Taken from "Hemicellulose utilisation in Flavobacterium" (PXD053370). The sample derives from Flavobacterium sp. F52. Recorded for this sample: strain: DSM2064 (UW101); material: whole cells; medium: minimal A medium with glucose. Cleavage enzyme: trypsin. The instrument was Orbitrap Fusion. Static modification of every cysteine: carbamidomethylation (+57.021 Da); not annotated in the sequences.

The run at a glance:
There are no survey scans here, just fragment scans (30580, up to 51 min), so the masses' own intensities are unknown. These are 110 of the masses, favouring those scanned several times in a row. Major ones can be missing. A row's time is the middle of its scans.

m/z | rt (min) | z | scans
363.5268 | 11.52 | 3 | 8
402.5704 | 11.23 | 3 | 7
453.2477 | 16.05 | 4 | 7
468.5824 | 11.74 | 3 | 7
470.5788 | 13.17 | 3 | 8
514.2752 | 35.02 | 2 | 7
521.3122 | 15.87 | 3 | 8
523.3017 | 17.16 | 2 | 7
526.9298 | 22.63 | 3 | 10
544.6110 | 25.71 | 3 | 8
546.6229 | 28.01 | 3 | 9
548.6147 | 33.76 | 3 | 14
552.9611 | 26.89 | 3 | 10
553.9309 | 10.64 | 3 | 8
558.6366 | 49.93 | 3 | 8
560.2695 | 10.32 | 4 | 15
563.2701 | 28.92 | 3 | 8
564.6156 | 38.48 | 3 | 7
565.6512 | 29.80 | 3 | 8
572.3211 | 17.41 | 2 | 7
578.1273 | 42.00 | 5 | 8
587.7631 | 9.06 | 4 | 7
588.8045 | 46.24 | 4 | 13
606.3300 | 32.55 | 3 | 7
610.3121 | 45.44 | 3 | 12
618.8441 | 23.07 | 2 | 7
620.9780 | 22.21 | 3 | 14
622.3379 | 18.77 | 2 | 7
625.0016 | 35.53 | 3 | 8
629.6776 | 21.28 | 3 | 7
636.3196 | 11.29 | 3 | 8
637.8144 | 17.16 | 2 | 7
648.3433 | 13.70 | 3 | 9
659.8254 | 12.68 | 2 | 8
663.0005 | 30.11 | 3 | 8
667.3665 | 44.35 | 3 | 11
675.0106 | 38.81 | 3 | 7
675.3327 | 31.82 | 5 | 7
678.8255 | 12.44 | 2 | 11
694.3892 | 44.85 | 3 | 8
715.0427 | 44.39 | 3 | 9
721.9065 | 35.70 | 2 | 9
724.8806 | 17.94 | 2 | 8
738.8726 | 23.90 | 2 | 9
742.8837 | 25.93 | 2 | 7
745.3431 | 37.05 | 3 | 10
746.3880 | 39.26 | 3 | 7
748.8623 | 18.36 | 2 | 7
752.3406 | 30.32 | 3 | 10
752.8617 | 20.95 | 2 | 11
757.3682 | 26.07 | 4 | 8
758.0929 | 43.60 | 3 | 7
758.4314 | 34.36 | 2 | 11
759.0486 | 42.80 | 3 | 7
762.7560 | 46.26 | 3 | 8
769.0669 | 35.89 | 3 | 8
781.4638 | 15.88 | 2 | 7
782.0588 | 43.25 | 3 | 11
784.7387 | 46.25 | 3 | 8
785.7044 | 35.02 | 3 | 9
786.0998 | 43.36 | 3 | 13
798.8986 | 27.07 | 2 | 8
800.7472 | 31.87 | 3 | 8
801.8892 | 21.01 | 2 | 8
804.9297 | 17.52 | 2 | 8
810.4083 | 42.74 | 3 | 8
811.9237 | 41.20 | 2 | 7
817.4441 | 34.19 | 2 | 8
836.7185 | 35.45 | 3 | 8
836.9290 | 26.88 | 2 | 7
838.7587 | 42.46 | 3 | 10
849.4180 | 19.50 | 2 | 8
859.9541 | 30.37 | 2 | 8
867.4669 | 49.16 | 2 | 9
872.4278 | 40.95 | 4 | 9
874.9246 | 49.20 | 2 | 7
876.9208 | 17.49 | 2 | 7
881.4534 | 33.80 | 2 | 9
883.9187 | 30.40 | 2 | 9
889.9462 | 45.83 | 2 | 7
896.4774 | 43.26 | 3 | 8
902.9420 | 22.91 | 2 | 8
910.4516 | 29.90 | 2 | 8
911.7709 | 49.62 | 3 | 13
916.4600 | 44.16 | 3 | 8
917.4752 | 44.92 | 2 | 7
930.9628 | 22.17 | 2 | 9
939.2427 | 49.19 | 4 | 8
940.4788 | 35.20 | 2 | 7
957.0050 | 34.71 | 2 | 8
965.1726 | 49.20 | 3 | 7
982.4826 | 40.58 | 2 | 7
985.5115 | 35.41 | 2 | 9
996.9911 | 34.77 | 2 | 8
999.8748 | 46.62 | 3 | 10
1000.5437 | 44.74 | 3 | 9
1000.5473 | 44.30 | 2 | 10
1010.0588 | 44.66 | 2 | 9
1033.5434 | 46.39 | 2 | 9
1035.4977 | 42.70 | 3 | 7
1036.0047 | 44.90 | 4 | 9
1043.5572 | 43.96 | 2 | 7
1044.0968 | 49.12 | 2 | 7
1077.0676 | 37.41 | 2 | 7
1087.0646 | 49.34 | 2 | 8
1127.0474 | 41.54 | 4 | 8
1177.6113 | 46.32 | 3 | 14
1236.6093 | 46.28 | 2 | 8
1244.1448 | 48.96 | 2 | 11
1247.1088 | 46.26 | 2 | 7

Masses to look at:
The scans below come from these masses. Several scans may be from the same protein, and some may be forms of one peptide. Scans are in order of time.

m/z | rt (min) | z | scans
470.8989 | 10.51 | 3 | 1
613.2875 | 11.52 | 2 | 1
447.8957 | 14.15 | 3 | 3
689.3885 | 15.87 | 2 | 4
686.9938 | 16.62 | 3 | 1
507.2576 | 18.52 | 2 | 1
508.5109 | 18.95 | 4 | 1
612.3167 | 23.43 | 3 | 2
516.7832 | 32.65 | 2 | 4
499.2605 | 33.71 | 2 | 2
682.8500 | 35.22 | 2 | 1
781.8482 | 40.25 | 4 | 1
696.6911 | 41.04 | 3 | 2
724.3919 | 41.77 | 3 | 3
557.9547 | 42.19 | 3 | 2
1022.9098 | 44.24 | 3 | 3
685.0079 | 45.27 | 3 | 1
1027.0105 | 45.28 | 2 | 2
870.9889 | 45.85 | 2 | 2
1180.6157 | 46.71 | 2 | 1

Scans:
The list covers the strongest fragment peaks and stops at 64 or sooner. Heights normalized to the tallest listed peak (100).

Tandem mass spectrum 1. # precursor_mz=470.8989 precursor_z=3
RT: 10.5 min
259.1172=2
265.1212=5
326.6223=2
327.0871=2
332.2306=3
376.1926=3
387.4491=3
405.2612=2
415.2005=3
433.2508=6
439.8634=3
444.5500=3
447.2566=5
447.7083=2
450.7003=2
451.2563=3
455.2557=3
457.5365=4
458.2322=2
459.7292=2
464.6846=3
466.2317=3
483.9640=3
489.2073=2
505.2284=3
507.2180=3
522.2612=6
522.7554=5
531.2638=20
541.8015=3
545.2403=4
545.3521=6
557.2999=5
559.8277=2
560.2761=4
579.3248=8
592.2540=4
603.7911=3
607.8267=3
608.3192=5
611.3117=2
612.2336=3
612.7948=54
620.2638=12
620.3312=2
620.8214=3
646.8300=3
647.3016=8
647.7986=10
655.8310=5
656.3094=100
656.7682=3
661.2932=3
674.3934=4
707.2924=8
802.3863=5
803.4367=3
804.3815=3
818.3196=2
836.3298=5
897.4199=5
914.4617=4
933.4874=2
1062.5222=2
ID: VSYEEEEGRKGK 0.99
Source protein: Cold shock protein CspA (cspV, A0A1G5BH31, Flavobacterium anhuiense)
Fragment annotation: y_3 at 332.2306; y_8-NH3^2 at 458.2322; y_9-H2O^2 at 522.2612; y_9-NH3^2 at 522.7554; y_9^2 at 531.2638; y_5 at 545.3521; y_10-H2O^2 at 603.7911; y_10^2 at 612.7948; y_11-H2O^2 at 647.3016; y_11-NH3^2 at 647.7986; y_11^2 at 656.3094; y_6 at 674.3934; y_7 at 803.4367; y_8-H2O at 914.4617

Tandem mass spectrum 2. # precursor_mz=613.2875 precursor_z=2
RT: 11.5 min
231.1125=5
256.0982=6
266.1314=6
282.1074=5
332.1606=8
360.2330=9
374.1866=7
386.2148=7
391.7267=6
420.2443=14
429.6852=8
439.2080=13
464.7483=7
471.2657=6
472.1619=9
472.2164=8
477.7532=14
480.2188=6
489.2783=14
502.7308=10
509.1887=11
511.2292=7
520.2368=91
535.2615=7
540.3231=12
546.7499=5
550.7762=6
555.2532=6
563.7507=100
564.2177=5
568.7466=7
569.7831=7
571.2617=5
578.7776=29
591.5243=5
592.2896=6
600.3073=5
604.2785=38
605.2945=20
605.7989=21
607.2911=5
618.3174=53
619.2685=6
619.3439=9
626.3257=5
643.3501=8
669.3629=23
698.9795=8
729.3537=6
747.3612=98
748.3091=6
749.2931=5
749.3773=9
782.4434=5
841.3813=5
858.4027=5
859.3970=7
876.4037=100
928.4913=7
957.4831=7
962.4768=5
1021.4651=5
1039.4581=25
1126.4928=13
Compared with scan 1, this peptide measures about 185.11 Da lighter. Shifted by that mass, divided by the ion's charge: scan 1's y_5 to 360.2330 (y_3 here), y_6 to 489.2783 (y_4 here), y_7 to 618.3174 (y_5 here), y_10^2 to 520.2368 (y_8^2 here), y_11^2 to 563.7507 (y_9^2 here).
ID: VSYEEEEGRK 0.99
Source protein: Cold shock protein CspA (cspV, A0A1G5BH31, Flavobacterium anhuiense)
Fragment annotation: b_3-H2O at 332.1606; y_3 at 360.2330; y_6^2 at 374.1866; y_4-H2O at 471.2657; int. EEGR at 472.2164; y_4 at 489.2783; int. SYEE at 509.1887; y_8-H2O^2 at 511.2292; y_8^2 at 520.2368; y_9^2 at 563.7507; y_5-H2O at 600.3073; parent-H2O^2 at 604.2785; y_5 at 618.3174; y_6-H2O at 729.3537; y_6 at 747.3612; y_7-H2O at 858.4027; y_7 at 876.4037; y_8-H2O at 1021.4651; y_8 at 1039.4581; y_9 at 1126.4928

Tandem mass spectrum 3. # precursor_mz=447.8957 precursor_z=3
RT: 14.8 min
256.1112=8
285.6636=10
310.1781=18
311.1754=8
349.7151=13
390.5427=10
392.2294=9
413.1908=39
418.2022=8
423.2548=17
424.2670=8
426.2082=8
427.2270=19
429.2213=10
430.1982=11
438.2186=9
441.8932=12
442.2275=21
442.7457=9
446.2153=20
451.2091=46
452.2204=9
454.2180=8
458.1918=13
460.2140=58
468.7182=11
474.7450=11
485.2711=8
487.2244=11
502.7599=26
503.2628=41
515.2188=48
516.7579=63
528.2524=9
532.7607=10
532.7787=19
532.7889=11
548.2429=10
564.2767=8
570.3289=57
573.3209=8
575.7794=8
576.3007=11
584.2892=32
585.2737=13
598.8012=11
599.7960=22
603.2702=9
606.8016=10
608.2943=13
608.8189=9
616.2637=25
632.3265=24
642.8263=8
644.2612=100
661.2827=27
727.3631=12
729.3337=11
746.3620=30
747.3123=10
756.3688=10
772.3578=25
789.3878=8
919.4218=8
ID: GDREGEKFIYK 0.99
Fragment annotation: y_4^2 at 285.6636; y_2 at 310.1781; y_5^2 at 349.7151; y_3 at 423.2548; parent-H2O^3 at 441.8932; parent-NH3^3 at 442.2275; y_7^2 at 442.7457; b_8-H2O^2 at 451.2091; b_4 at 458.1918; b_8^2 at 460.2140; a_5 at 487.2244; b_5 at 515.2188; b_9^2 at 516.7579; y_4 at 570.3289; a_6 at 616.2637; y_10^2 at 642.8263; b_6 at 644.2612; b_7 at 772.3578; b_8 at 919.4218

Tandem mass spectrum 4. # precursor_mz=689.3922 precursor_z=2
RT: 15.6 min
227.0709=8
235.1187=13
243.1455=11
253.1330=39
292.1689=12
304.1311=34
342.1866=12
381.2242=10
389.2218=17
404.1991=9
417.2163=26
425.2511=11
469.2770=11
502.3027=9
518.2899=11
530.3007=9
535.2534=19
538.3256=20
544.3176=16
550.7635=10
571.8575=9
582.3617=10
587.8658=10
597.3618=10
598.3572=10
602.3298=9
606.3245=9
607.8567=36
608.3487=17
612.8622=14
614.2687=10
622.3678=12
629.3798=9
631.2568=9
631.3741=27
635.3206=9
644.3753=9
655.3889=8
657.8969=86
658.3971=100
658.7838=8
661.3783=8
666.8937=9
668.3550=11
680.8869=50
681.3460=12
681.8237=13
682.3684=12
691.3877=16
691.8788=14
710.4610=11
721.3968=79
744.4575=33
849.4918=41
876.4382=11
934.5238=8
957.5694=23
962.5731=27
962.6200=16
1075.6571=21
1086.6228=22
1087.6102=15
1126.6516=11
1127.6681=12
ID: YKENVIELNKK 0.90
Fragment annotation: b_2 at 292.1689; b_4 at 535.2534; y_10^2 at 607.8567; y_5 at 631.3741; parent-NH3^2 at 680.8869; y_6 at 744.4575; b_7 at 876.4382; y_8 at 957.5694; y_9 at 1086.6228

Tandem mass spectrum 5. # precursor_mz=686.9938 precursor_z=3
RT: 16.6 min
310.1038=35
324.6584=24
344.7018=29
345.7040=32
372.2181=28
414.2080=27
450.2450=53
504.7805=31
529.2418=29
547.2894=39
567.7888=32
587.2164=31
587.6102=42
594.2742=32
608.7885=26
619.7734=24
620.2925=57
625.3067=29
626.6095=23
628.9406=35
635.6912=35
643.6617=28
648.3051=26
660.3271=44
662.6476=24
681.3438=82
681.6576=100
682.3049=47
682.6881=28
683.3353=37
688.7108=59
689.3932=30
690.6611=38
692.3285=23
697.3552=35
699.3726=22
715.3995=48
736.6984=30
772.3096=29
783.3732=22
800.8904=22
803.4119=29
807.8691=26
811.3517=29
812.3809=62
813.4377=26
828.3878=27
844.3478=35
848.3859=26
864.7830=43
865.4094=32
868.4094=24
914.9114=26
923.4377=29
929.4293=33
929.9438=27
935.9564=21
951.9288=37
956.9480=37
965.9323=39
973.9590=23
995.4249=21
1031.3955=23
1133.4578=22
ID: RAGEFSYNETTDKDINAK 0.90
Fragment annotation: b_6^2 at 324.6584; y_6^2 at 344.7018; b_4 at 414.2080; y_10^2 at 567.7888; b_11-H2O^2 at 619.7734; b_6 at 648.3051; y_7 at 803.4119; b_14^2 at 807.8691; y_17^2 at 951.9288; b_17^2 at 956.9480

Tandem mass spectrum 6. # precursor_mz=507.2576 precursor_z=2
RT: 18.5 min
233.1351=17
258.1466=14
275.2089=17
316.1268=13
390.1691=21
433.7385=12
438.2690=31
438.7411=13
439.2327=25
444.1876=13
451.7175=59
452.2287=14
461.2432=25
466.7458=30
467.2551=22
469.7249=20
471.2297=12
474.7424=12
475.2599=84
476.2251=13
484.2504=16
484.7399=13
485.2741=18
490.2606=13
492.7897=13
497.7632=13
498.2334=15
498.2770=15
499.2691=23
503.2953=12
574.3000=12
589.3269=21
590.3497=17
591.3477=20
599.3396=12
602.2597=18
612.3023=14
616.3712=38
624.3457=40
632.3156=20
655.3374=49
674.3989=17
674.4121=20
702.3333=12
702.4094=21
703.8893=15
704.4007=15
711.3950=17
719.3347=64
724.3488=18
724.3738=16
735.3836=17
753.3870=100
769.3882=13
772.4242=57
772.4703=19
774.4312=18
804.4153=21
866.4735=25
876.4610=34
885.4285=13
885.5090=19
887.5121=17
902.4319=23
ID: M(ox)IEWYKK 0.99
Fragment annotation: a_2 at 233.1351; y_2 at 275.2089; b_3 at 390.1691; y_6^2 at 433.7385; y_3 at 438.2690; parent-CH4SO^2 at 475.2599; y_4 at 624.3457; y_5-H2O at 735.3836; y_5 at 753.3870; y_6 at 866.4735

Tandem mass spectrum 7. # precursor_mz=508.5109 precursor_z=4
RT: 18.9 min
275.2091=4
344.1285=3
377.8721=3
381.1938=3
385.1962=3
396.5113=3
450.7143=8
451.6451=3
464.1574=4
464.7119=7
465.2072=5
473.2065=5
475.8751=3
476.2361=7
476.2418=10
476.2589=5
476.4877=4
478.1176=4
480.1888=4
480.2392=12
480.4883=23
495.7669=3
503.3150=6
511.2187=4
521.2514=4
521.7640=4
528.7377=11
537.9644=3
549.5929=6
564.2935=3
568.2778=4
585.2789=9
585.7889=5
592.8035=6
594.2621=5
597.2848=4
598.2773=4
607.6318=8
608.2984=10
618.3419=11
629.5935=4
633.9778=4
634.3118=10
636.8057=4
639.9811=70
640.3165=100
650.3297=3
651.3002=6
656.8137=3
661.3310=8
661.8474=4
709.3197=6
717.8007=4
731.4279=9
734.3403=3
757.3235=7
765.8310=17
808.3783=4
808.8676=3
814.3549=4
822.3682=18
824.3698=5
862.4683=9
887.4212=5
ID: LPMRPDHGHQMLDDLKK 0.99
Source protein: Mannonate dehydratase (uxuA_2, A0AAC9D2E6, Flavobacterium anhuiense)
Fragment annotation: y_2 at 275.2091; int. PMR at 385.1962; y_16^4 at 480.2392; y_16^4 M+1 at 480.4883; y_8^2 at 495.7669; y_4 at 503.3150; b_9^2 at 521.2514; y_9^2 at 564.2935; b_10^2 at 585.2789; y_10^2 at 592.8035; y_15^3 at 607.6318; y_5 at 618.3419; y_16^3 at 639.9811; y_16^3 M+1 at 640.3165; y_11^2 at 661.3310; y_6 at 731.4279; int. PMRPDH at 734.3403; b_14^2 at 822.3682; y_7 at 862.4683; b_8-NH3 at 887.4212

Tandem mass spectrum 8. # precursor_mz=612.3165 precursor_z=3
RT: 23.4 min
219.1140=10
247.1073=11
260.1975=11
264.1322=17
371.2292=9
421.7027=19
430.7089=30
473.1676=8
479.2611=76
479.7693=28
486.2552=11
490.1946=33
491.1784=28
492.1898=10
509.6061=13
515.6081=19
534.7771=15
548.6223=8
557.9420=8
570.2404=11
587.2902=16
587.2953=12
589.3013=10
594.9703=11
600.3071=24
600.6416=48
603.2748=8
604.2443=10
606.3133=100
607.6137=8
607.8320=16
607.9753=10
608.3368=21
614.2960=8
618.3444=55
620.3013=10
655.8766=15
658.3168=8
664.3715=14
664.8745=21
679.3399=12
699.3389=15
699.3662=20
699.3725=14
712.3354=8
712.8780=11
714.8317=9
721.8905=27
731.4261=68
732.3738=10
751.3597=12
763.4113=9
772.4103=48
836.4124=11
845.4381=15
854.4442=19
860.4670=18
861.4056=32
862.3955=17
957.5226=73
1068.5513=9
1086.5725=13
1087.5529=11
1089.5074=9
ID: QYTDIKEPELDDKIK 0.99
Fragment annotation: y_2 at 260.1975; a_2 at 264.1322; int. IKE at 371.2292; b_7-H2O^2 at 430.7089; y_8^2 at 479.2611; int. DIKE at 486.2552; b_4-H2O at 490.1946; b_4-NH3 at 491.1784; y_9-H2O^2 at 534.7771; int. PELDD at 570.2404; b_10-H2O^2 at 600.3071; b_5-H2O at 603.2748; parent-H2O^3 at 606.3133; y_10^2 at 607.8320; y_10^2 M+1 at 608.3368; y_5 at 618.3444; y_11^2 at 664.3715; y_11^2 M+1 at 664.8745; y_12-H2O^2 at 712.8780; y_12^2 at 721.8905; y_6 at 731.4261; y_13-H2O^2 at 763.4113; y_13^2 at 772.4103; b_14-NH3^2 at 836.4124; y_14-NH3^2 at 845.4381; y_7 at 860.4670; b_7-NH3 at 861.4056; y_8 at 957.5226; y_9-H2O at 1068.5513; y_9 at 1086.5725

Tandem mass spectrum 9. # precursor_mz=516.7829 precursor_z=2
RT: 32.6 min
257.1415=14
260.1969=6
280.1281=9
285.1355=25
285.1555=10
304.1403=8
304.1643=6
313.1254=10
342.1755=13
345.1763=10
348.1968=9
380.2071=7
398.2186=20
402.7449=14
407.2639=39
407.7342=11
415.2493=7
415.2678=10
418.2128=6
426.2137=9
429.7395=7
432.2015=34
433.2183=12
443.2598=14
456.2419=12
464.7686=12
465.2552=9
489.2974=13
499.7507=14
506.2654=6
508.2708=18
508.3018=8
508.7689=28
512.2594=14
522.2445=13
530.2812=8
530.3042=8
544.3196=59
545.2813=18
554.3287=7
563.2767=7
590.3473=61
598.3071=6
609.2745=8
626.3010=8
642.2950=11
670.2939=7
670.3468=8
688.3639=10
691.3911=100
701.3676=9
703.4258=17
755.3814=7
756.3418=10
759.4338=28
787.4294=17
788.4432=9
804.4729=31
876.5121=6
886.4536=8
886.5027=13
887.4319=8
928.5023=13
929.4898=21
ID: NNLFHFLK 0.99
Source protein: Mannonate dehydratase (uxuA_2, A0AAC9D2E6, Flavobacterium anhuiense)
Fragment annotation: y_2 at 260.1969; b_3 at 342.1755; int. LFH at 398.2186; y_6^2 at 402.7449; y_3 at 407.2639; int. FHF at 432.2015; parent-NH3^2 at 508.2708; int. NLFH at 512.2594; y_4 at 544.3196; int. LFHF at 545.2813; a_5 at 598.3071; b_5-NH3 at 609.2745; b_5 at 626.3010; y_5 at 691.3911; b_6-NH3 at 756.3418; y_6 at 804.4729; b_7 at 886.4536

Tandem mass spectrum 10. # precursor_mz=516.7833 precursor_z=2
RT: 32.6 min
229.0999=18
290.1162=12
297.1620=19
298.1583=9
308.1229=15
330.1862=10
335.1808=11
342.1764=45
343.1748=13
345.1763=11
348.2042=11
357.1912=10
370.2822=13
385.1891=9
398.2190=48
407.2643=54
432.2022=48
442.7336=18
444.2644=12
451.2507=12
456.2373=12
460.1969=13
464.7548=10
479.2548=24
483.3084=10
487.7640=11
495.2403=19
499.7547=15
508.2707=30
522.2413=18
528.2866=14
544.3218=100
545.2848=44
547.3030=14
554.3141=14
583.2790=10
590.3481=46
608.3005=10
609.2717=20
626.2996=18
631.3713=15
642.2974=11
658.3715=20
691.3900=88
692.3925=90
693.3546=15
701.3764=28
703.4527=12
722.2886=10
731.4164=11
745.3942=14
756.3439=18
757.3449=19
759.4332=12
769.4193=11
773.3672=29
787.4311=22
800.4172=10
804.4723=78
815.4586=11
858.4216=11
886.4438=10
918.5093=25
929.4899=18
The same precursor as scan 9 and at about the same time. The peaks in common include scan 9's b_3, b_5, b_7, y_3, y_4, y_5 and y_6.
ID: NNLFHFLK 0.99
Source protein: Mannonate dehydratase (uxuA_2, A0AAC9D2E6, Flavobacterium anhuiense)
Fragment annotation: b_3 at 342.1764; int. LFH at 398.2190; y_3 at 407.2643; int. FHF at 432.2022; y_7-NH3^2 at 451.2507; parent-NH3^2 at 508.2707; y_4 at 544.3218; int. LFHF at 545.2848; b_5-H2O at 608.3005; b_5-NH3 at 609.2717; b_5 at 626.2996; y_5 at 691.3900; b_6-NH3 at 756.3439; b_6 at 773.3672; y_6 at 804.4723; b_7 at 886.4438; y_7 at 918.5093

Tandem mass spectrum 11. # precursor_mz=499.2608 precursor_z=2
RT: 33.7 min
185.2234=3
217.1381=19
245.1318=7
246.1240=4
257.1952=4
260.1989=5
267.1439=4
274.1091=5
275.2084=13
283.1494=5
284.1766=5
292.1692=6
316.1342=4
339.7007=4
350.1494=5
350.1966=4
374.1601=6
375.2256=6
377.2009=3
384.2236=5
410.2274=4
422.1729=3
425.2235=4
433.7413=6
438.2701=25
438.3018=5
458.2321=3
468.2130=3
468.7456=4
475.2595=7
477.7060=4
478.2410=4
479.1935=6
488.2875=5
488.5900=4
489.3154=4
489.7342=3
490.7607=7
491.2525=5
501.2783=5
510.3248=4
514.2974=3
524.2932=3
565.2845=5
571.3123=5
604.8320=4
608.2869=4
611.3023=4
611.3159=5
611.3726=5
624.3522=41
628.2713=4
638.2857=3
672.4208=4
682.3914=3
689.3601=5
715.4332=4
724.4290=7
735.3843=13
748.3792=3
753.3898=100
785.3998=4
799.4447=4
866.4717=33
Against scan 6, this peptide measures about 15.99 Da lighter. Recurring here: scan 6's y_2, y_3, y_4, y_5, y_6 and y_6^2.
ID: MIEWYKK 0.99
Fragment annotation: a_2 at 217.1381; b_2 at 245.1318; y_2-H2O at 257.1952; y_2 at 275.2084; int. WY at 350.1494; y_5^2 at 377.2009; y_6-NH3^2 at 425.2235; y_6^2 at 433.7413; y_3 at 438.2701; int. WYK at 478.2410; int. EWY at 479.1935; y_4 at 624.3522; y_5-H2O at 735.3843; y_5 at 753.3898; y_6 at 866.4717

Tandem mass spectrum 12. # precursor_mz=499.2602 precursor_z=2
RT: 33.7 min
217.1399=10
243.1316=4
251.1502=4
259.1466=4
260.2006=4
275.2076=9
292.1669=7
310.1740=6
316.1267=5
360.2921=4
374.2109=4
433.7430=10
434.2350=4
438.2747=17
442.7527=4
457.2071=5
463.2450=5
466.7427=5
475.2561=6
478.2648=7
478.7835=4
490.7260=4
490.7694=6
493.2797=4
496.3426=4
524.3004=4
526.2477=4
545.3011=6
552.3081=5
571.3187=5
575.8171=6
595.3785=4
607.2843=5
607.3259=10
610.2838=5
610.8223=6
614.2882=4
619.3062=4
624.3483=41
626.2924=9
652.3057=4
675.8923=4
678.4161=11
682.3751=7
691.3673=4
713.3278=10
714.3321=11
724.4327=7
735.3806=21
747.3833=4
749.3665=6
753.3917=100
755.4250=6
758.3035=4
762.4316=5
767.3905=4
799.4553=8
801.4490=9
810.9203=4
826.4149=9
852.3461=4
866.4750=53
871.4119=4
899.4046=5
Same precursor as scan 11 and at about the same time. Recurring here: that scan's y_2, y_3, y_4, y_5, y_6 and y_6^2.
ID: MIEWYKK 0.99
Fragment annotation: a_2 at 217.1399; int. IE at 243.1316; y_2 at 275.2076; int. YK at 292.1669; int. EW at 316.1267; y_6^2 at 433.7430; y_3 at 438.2747; int. EWYK at 607.2843; y_4-NH3 at 607.3259; y_4 at 624.3483; y_5-H2O at 735.3806; y_5 at 753.3917; y_6 at 866.4750

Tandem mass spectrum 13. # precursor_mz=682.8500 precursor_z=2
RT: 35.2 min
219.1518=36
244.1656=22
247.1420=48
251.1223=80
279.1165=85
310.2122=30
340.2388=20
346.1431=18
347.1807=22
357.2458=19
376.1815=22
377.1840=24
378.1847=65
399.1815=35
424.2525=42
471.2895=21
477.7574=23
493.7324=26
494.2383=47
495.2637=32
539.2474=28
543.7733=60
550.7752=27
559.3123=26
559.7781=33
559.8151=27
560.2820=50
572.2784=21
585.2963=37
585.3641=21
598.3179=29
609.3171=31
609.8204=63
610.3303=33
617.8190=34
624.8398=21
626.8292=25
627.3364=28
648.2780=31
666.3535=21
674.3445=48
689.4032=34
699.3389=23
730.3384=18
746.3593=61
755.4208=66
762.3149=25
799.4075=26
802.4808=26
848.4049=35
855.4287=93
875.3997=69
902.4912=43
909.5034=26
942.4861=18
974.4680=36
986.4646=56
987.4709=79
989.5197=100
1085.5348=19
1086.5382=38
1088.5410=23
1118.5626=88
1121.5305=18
ID: FVESFFHNLPK 0.99
Source protein: DUF3667 domain containing protein (NU08_0451, A0A444W584, Flavobacterium anhuiense)
Fragment annotation: a_2 at 219.1518; y_2 at 244.1656; b_2 at 247.1420; y_3 at 357.2458; b_3 at 376.1815; y_4 at 471.2895; y_8^2 at 495.2637; y_9-H2O^2 at 550.7752; y_9^2 at 559.7781; y_10^2 at 609.3171; parent-NH3^2 at 674.3445; y_6 at 755.4208; y_7 at 902.4912; y_8 at 989.5197; y_9 at 1118.5626; b_9 at 1121.5305

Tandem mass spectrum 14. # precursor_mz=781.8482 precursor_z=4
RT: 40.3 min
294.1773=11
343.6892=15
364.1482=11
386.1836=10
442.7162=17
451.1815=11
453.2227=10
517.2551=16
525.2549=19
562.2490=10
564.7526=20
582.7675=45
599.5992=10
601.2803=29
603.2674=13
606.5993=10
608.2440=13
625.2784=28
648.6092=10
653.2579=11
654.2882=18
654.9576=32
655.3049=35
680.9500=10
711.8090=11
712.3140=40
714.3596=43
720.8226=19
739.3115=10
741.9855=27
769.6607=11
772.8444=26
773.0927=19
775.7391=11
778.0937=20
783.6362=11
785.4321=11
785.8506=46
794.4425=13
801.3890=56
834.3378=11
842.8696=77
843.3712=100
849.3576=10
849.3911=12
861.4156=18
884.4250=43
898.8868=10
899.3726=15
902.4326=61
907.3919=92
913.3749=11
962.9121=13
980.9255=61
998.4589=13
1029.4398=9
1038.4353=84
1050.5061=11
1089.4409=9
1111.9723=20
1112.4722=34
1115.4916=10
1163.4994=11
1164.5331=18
ID: KPCQSLSTFDFENFDFYHHVSDEFK 0.99
Source protein: Peptidase family M28 (SAMN02927916_3524, A0ABY0LZL7, Flavobacterium anhuiense)
Fragment annotation: y_2 at 294.1773; int. TFD at 364.1482; b_3 at 386.1836; b_8-H2O^2 at 442.7162; int. STFD at 451.1815; b_9^2 at 525.2549; y_13^3 at 562.2490; b_10^2 at 582.7675; b_5 at 601.2803; y_5 at 625.2784; y_15^3 at 654.2882; b_12-H2O^2 at 711.8090; y_11^2 at 712.3140; b_6 at 714.3596; b_12^2 at 720.8226; y_12^2 at 785.8506; b_7 at 801.3890; y_13^2 at 842.8696; y_13^2 M+1 at 843.3712; y_7 at 861.4156; b_8-H2O at 884.4250; y_14-NH3^2 at 898.8868; b_8 at 902.4326; y_14^2 at 907.3919; y_15^2 at 980.9255; y_8 at 998.4589; y_16-H2O^2 at 1029.4398; y_16^2 at 1038.4353; y_17^2 at 1111.9723; y_17^2 M+1 at 1112.4722; b_10 at 1164.5331

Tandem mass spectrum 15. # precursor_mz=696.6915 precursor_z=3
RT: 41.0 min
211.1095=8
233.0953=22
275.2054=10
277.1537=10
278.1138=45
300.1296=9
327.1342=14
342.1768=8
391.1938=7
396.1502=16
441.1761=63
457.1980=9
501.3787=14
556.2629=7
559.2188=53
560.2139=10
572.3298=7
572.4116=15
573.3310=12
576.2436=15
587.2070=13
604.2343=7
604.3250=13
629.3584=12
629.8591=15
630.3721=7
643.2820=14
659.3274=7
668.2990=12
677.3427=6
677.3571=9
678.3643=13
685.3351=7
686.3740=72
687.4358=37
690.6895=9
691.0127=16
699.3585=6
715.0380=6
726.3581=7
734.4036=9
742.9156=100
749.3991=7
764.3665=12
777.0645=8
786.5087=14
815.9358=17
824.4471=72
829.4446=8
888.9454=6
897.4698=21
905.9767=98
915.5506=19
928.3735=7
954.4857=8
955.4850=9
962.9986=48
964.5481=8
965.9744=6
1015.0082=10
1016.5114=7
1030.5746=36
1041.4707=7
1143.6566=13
ID: YNYYINNLDEVDALLKK 0.99
Fragment annotation: y_2 at 275.2054; int. YI at 277.1537; b_2 at 278.1138; int. YY at 327.1342; int. INN at 342.1768; int. YIN at 391.1938; b_3 at 441.1761; y_4 at 501.3787; y_10^2 at 572.3298; y_5 at 572.4116; a_4 at 576.2436; b_4-NH3 at 587.2070; b_4 at 604.2343; y_15^3 at 604.3250; y_11^2 at 629.3584; y_11^2 M+1 at 629.8591; y_12^2 at 686.3740; y_6 at 687.4358; parent-H2O^3 at 690.6895; parent-NH3^3 at 691.0127; y_13-NH3^2 at 734.4036; y_13^2 at 742.9156; y_7 at 786.5087; y_14-NH3^2 at 815.9358; y_14^2 at 824.4471; y_15-NH3^2 at 897.4698; y_15^2 at 905.9767; y_8 at 915.5506; b_7-NH3 at 928.3735; y_16-NH3^2 at 954.4857; y_16^2 at 962.9986; y_9 at 1030.5746; b_8-NH3 at 1041.4707; y_10 at 1143.6566

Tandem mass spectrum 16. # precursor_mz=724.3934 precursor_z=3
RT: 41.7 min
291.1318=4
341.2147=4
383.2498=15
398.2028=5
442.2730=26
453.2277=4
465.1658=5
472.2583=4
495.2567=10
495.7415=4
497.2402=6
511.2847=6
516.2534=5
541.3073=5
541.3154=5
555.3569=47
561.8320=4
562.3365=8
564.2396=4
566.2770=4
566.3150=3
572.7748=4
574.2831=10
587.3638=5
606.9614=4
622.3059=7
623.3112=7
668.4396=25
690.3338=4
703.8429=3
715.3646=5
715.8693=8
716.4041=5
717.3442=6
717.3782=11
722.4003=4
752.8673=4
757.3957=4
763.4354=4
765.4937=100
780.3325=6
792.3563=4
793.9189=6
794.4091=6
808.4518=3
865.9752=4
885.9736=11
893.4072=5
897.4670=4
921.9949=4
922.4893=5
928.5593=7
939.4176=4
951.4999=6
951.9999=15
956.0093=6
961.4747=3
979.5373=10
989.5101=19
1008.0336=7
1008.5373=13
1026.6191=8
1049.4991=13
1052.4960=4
ID: GVLMAIHPDDPPYPILGLPR 0.99
Source protein: Mannonate dehydratase (uxuA_2, A0AAC9D2E6, Flavobacterium anhuiense)
Fragment annotation: y_7^2 at 383.2498; y_4 at 442.2730; int. MAIH at 453.2277; int. HPDD at 465.1658; b_5 at 472.2583; b_10-H2O^2 at 516.2534; y_5 at 555.3569; y_10^2 at 561.8320; b_12^2 at 622.3059; y_6 at 668.4396; b_13^2 at 703.8429; b_7 at 722.4003; y_7 at 765.4937; y_14^2 at 793.9189; y_16^2 at 885.9736; y_8 at 928.5593; y_17^2 at 951.4999; y_18^2 at 1008.0336; y_18^2 M+1 at 1008.5373; b_10 at 1049.4991

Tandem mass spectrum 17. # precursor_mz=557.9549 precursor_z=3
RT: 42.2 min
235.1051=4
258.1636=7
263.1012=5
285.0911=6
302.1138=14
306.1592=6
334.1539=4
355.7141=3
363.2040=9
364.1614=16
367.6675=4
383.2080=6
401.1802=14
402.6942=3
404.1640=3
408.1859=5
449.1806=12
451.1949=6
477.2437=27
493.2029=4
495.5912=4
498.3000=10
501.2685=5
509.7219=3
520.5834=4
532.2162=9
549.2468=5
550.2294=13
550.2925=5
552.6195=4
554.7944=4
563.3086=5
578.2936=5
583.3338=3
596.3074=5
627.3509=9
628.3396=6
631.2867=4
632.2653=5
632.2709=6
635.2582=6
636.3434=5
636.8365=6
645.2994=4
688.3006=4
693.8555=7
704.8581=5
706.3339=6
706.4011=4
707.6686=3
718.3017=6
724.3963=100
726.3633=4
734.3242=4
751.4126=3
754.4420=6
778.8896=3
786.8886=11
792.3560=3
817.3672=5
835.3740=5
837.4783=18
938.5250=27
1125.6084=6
ID: VWDFWTLPEHITK 0.99
Fragment annotation: int. DF-CO at 235.1051; a_2 at 258.1636; int. DF at 263.1012; int. WD at 302.1138; int. FW-CO at 306.1592; int. FW at 334.1539; int. PEH at 364.1614; b_3 at 401.1802; int. WDF at 449.1806; int. LPEH at 477.2437; y_4 at 498.3000; int. DFWT at 550.2294; int. PEHIT at 578.2936; y_5 at 627.3509; int. WDFW at 635.2582; y_10^2 at 636.3434; y_11^2 at 693.8555; a_5 at 706.3339; y_6 at 724.3963; b_5 at 734.3242; y_12^2 at 786.8886; b_6-H2O at 817.3672; b_6 at 835.3740; y_7 at 837.4783; y_8 at 938.5250

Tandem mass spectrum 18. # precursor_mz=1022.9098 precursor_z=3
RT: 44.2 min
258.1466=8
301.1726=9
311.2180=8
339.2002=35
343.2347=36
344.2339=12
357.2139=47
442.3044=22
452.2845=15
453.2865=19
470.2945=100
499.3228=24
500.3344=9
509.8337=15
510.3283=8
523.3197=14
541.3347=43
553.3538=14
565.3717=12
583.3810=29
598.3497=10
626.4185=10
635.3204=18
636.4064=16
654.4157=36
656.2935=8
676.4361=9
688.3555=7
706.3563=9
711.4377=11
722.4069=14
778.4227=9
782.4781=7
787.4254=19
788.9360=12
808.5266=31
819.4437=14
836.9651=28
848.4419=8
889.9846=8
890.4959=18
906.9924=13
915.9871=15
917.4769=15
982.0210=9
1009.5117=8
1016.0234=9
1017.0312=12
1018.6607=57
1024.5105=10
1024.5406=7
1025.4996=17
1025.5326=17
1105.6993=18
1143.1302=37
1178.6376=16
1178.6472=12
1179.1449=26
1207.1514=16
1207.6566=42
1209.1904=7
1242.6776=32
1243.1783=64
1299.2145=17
ID: GISVIIAGAGGAAHLPGMVASMSPLPVIGVPVK 0.99
Source protein: N5-carboxyaminoimidazole ribonucleotide mutase (purE, A0A444VWL5, Flavobacterium anhuiense)
Fragment annotation: b_3 at 258.1466; b_4-H2O at 339.2002; y_3 at 343.2347; b_4 at 357.2139; y_4 at 442.3044; b_5-H2O at 452.2845; b_5 at 470.2945; y_5 at 499.3228; y_10^2 at 509.8337; y_11^2 at 553.3538; b_6-H2O at 565.3717; b_6 at 583.3810; b_7-H2O at 636.4064; b_7 at 654.4157; b_8 at 711.4377; b_18-H2O^2 at 778.4227; b_9 at 782.4781; b_18^2 at 787.4254; y_8 at 808.5266; b_19^2 at 836.9651; y_18^2 at 889.9846; b_21-H2O^2 at 906.9924; b_21^2 at 915.9871; b_23-H2O^2 at 1016.0234; y_10 at 1018.6607; y_11 at 1105.6993; y_24^2 at 1143.1302; b_26^2 at 1178.6376; y_25^2 at 1178.6472; y_25^2 M+1 at 1179.1449; y_26^2 at 1207.1514; y_26^2 M+1 at 1207.6566; y_27^2 at 1242.6776; y_27^2 M+1 at 1243.1783; y_28^2 at 1299.2145

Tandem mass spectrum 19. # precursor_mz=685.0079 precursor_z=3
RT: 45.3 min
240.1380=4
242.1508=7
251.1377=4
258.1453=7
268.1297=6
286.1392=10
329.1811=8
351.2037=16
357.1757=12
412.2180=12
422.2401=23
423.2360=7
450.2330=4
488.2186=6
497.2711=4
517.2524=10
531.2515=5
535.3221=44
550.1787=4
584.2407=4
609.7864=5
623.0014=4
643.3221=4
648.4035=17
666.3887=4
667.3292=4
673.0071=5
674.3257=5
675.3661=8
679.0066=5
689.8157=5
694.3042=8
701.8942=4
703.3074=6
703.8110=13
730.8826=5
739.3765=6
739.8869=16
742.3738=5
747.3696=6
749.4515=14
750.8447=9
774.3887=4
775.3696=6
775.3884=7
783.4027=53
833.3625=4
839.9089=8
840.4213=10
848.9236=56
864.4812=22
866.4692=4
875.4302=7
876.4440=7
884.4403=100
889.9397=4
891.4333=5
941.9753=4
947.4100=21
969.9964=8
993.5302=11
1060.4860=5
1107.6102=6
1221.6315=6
ID: N(deam)GIAMSEKDIEDTILAFGK 0.95
Fragment annotation: int. GIA at 242.1508; a_3 at 258.1453; b_3-H2O at 268.1297; b_3 at 286.1392; a_4 at 329.1811; y_3 at 351.2037; b_4 at 357.1757; y_4 at 422.2401; b_5 at 488.2186; y_9^2 at 497.2711; y_5 at 535.3221; y_6 at 648.4035; y_12^2 at 675.3661; parent-H2O^3 at 679.0066; b_13-H2O^2 at 694.3042; b_13^2 at 703.3074; y_13-H2O^2 at 730.8826; y_13^2 at 739.8869; y_7 at 749.4515; b_14-H2O^2 at 750.8447; y_14-H2O^2 at 774.3887; y_14^2 at 783.4027; y_15-H2O^2 at 839.9089; y_15^2 at 848.9236; y_8 at 864.4812; y_16-H2O^2 at 875.4302; y_16^2 at 884.4403; b_9 at 947.4100; y_9 at 993.5302; b_10 at 1060.4860; y_11 at 1221.6315

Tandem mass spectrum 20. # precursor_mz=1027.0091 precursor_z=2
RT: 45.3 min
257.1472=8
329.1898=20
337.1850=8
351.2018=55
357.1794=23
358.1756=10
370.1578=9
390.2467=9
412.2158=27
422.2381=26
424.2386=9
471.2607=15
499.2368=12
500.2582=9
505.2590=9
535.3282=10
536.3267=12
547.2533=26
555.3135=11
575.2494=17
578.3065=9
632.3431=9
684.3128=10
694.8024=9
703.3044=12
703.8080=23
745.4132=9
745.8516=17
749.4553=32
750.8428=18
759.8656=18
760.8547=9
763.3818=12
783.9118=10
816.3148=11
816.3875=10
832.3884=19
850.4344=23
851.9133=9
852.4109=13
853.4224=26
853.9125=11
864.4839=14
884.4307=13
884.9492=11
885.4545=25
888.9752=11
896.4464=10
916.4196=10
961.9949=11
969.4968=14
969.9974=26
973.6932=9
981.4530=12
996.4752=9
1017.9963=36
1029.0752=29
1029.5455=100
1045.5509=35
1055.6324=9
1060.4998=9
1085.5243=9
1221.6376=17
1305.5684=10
The same neutral mass as scan 19, in a different charge state and at about the same time. Shared peaks include scan 19's b_10, b_13^2, y_3, y_4, y_5, y_7, y_8 and y_11.
ID: N(deam)GIAMSEKDIEDTILAFGK 0.98
Fragment annotation: y_3 at 351.2018; b_4 at 357.1794; y_4 at 422.2381; y_5 at 535.3282; a_6 at 547.2533; b_6 at 575.2494; b_13-NH3^2 at 694.8024; b_13^2 at 703.3044; y_7 at 749.4553; b_14-H2O^2 at 750.8428; b_15^2 at 816.3875; b_8 at 832.3884; b_16^2 at 851.9133; b_16^2 M+1 at 852.4109; y_8 at 864.4839; y_18^2 at 969.4968; y_18^2 M+1 at 969.9974; parent-H2O^2 at 1017.9963; b_10 at 1060.4998; y_11 at 1221.6376

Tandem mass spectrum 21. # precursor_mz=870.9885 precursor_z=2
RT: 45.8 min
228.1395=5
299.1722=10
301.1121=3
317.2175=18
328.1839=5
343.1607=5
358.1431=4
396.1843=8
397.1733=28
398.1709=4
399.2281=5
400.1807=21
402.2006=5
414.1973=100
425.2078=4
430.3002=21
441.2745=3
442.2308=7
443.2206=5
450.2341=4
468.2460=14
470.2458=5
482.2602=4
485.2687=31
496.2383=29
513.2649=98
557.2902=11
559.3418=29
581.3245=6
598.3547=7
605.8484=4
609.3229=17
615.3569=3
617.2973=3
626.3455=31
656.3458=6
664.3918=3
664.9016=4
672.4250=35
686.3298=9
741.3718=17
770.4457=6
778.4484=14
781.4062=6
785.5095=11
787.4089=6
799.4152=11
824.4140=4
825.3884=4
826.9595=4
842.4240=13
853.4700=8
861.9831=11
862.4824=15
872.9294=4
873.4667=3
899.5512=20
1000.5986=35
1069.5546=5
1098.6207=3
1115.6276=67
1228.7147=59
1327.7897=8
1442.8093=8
ID: ANIDVLDTNLLELLGK 0.99
Fragment annotation: b_3 at 299.1722; y_3 at 317.2175; int. IDV at 328.1839; int. NID at 343.1607; b_4-H2O at 396.1843; b_4-NH3 at 397.1733; b_4 at 414.1973; y_4 at 430.3002; y_8-H2O^2 at 441.2745; int. NIDV at 442.2308; a_5 at 485.2687; b_5-NH3 at 496.2383; b_5 at 513.2649; y_5 at 559.3418; a_6 at 598.3547; y_11-H2O^2 at 605.8484; b_6-NH3 at 609.3229; b_6 at 626.3455; y_12^2 at 664.3918; y_6 at 672.4250; b_7 at 741.3718; y_14^2 at 778.4484; y_7 at 785.5095; b_8-H2O at 824.4140; b_8-NH3 at 825.3884; y_15-NH3^2 at 826.9595; b_8 at 842.4240; parent-H2O^2 at 861.9831; parent-NH3^2 at 862.4824; y_8 at 899.5512; y_9 at 1000.5986; b_10 at 1069.5546; y_10 at 1115.6276; y_11 at 1228.7147; y_12 at 1327.7897; y_13 at 1442.8093

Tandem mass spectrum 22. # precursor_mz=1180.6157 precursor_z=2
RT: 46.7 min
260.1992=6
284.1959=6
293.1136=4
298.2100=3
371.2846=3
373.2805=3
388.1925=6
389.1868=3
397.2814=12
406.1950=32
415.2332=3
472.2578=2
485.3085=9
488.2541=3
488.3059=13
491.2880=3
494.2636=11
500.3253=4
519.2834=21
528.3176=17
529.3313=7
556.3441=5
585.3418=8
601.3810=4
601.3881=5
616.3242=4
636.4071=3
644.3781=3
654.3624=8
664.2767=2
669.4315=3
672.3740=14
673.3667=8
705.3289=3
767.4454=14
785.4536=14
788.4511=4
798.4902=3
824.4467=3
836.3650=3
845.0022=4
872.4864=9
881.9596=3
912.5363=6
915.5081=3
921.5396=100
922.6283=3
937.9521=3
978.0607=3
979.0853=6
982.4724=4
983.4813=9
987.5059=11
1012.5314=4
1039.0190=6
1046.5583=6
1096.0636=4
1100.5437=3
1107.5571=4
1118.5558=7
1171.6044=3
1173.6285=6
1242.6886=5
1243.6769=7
ID: VAIIMGSISDMPVMQDAIDILK 0.99
Source protein: N5-carboxyaminoimidazole ribonucleotide mutase (purE, A0A444VWL5, Flavobacterium anhuiense)
Fragment annotation: y_2 at 260.1992; b_3 at 284.1959; int. AII at 298.2100; y_3 at 373.2805; int. IMGS at 389.1868; b_4 at 397.2814; int. IIMG at 415.2332; y_4 at 488.3059; a_5 at 500.3253; b_5 at 528.3176; b_6 at 585.3418; y_5 at 601.3881; a_7 at 644.3781; b_7-H2O at 654.3624; b_7 at 672.3740; b_8-H2O at 767.4454; b_8 at 785.4536; b_9 at 872.4864; y_8 at 915.5081; y_18^2 at 982.4724; b_10 at 987.5059; y_19^2 at 1039.0190; y_9 at 1046.5583; b_11-H2O at 1100.5437; b_11 at 1118.5558; parent-H2O^2 at 1171.6044; y_11 at 1242.6886

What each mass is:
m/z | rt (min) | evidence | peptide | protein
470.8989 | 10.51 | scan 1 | VSYEEEEGRKGK | cspV
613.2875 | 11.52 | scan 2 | VSYEEEEGRK | cspV
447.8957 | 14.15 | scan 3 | GDREGEKFIYK | -
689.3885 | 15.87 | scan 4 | YKENVIELNKK | -
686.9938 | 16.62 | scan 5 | RAGEFSYNETTDKDINAK | -
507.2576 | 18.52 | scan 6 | M(ox)IEWYKK | -
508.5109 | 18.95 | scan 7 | LPMRPDHGHQMLDDLKK | Mannonate dehydratase (A0AAC9D2E6)
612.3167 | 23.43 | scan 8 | QYTDIKEPELDDKIK | -
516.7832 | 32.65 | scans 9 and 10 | NNLFHFLK | Mannonate dehydratase (A0AAC9D2E6)
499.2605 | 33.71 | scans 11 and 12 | MIEWYKK | -
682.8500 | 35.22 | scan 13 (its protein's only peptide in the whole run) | FVESFFHNLPK | DUF3667 domain containing protein (A0A444W584) (rests on one peptide)
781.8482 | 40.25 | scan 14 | KPCQSLSTFDFENFDFYHHVSDEFK | Peptidase family M28 (A0ABY0LZL7)
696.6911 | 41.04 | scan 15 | YNYYINNLDEVDALLKK | -
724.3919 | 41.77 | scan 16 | GVLMAIHPDDPPYPILGLPR | Mannonate dehydratase (A0AAC9D2E6)
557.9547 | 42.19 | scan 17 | VWDFWTLPEHITK | -
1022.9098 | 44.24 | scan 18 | GISVIIAGAGGAAHLPGMVASMSPLPVIGVPVK | purE
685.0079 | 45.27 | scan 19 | N(deam)GIAMSEKDIEDTILAFGK | -
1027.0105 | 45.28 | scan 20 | N(deam)GIAMSEKDIEDTILAFGK | -
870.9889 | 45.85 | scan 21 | ANIDVLDTNLLELLGK | -
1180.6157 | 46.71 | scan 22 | VAIIMGSISDMPVMQDAIDILK | purE

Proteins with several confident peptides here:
- Scans 1 and 2: 2 peptides of Cold shock protein CspA (cspV, A0A1G5BH31, Flavobacterium anhuiense). These scans cover residues 45-56 of its 64 residues.
- Scans 7, 9, 10 and 16: 3 peptides of Mannonate dehydratase (uxuA_2, A0AAC9D2E6, Flavobacterium anhuiense). These scans cover residues 219-226, 236-255 and 349-365 of its 394 residues.
- Scans 18 and 22: 2 peptides of N5-carboxyaminoimidazole ribonucleotide mutase (purE, A0A444VWL5, Flavobacterium anhuiense). These scans cover residues 4-25 and 56-88 of its 161 residues.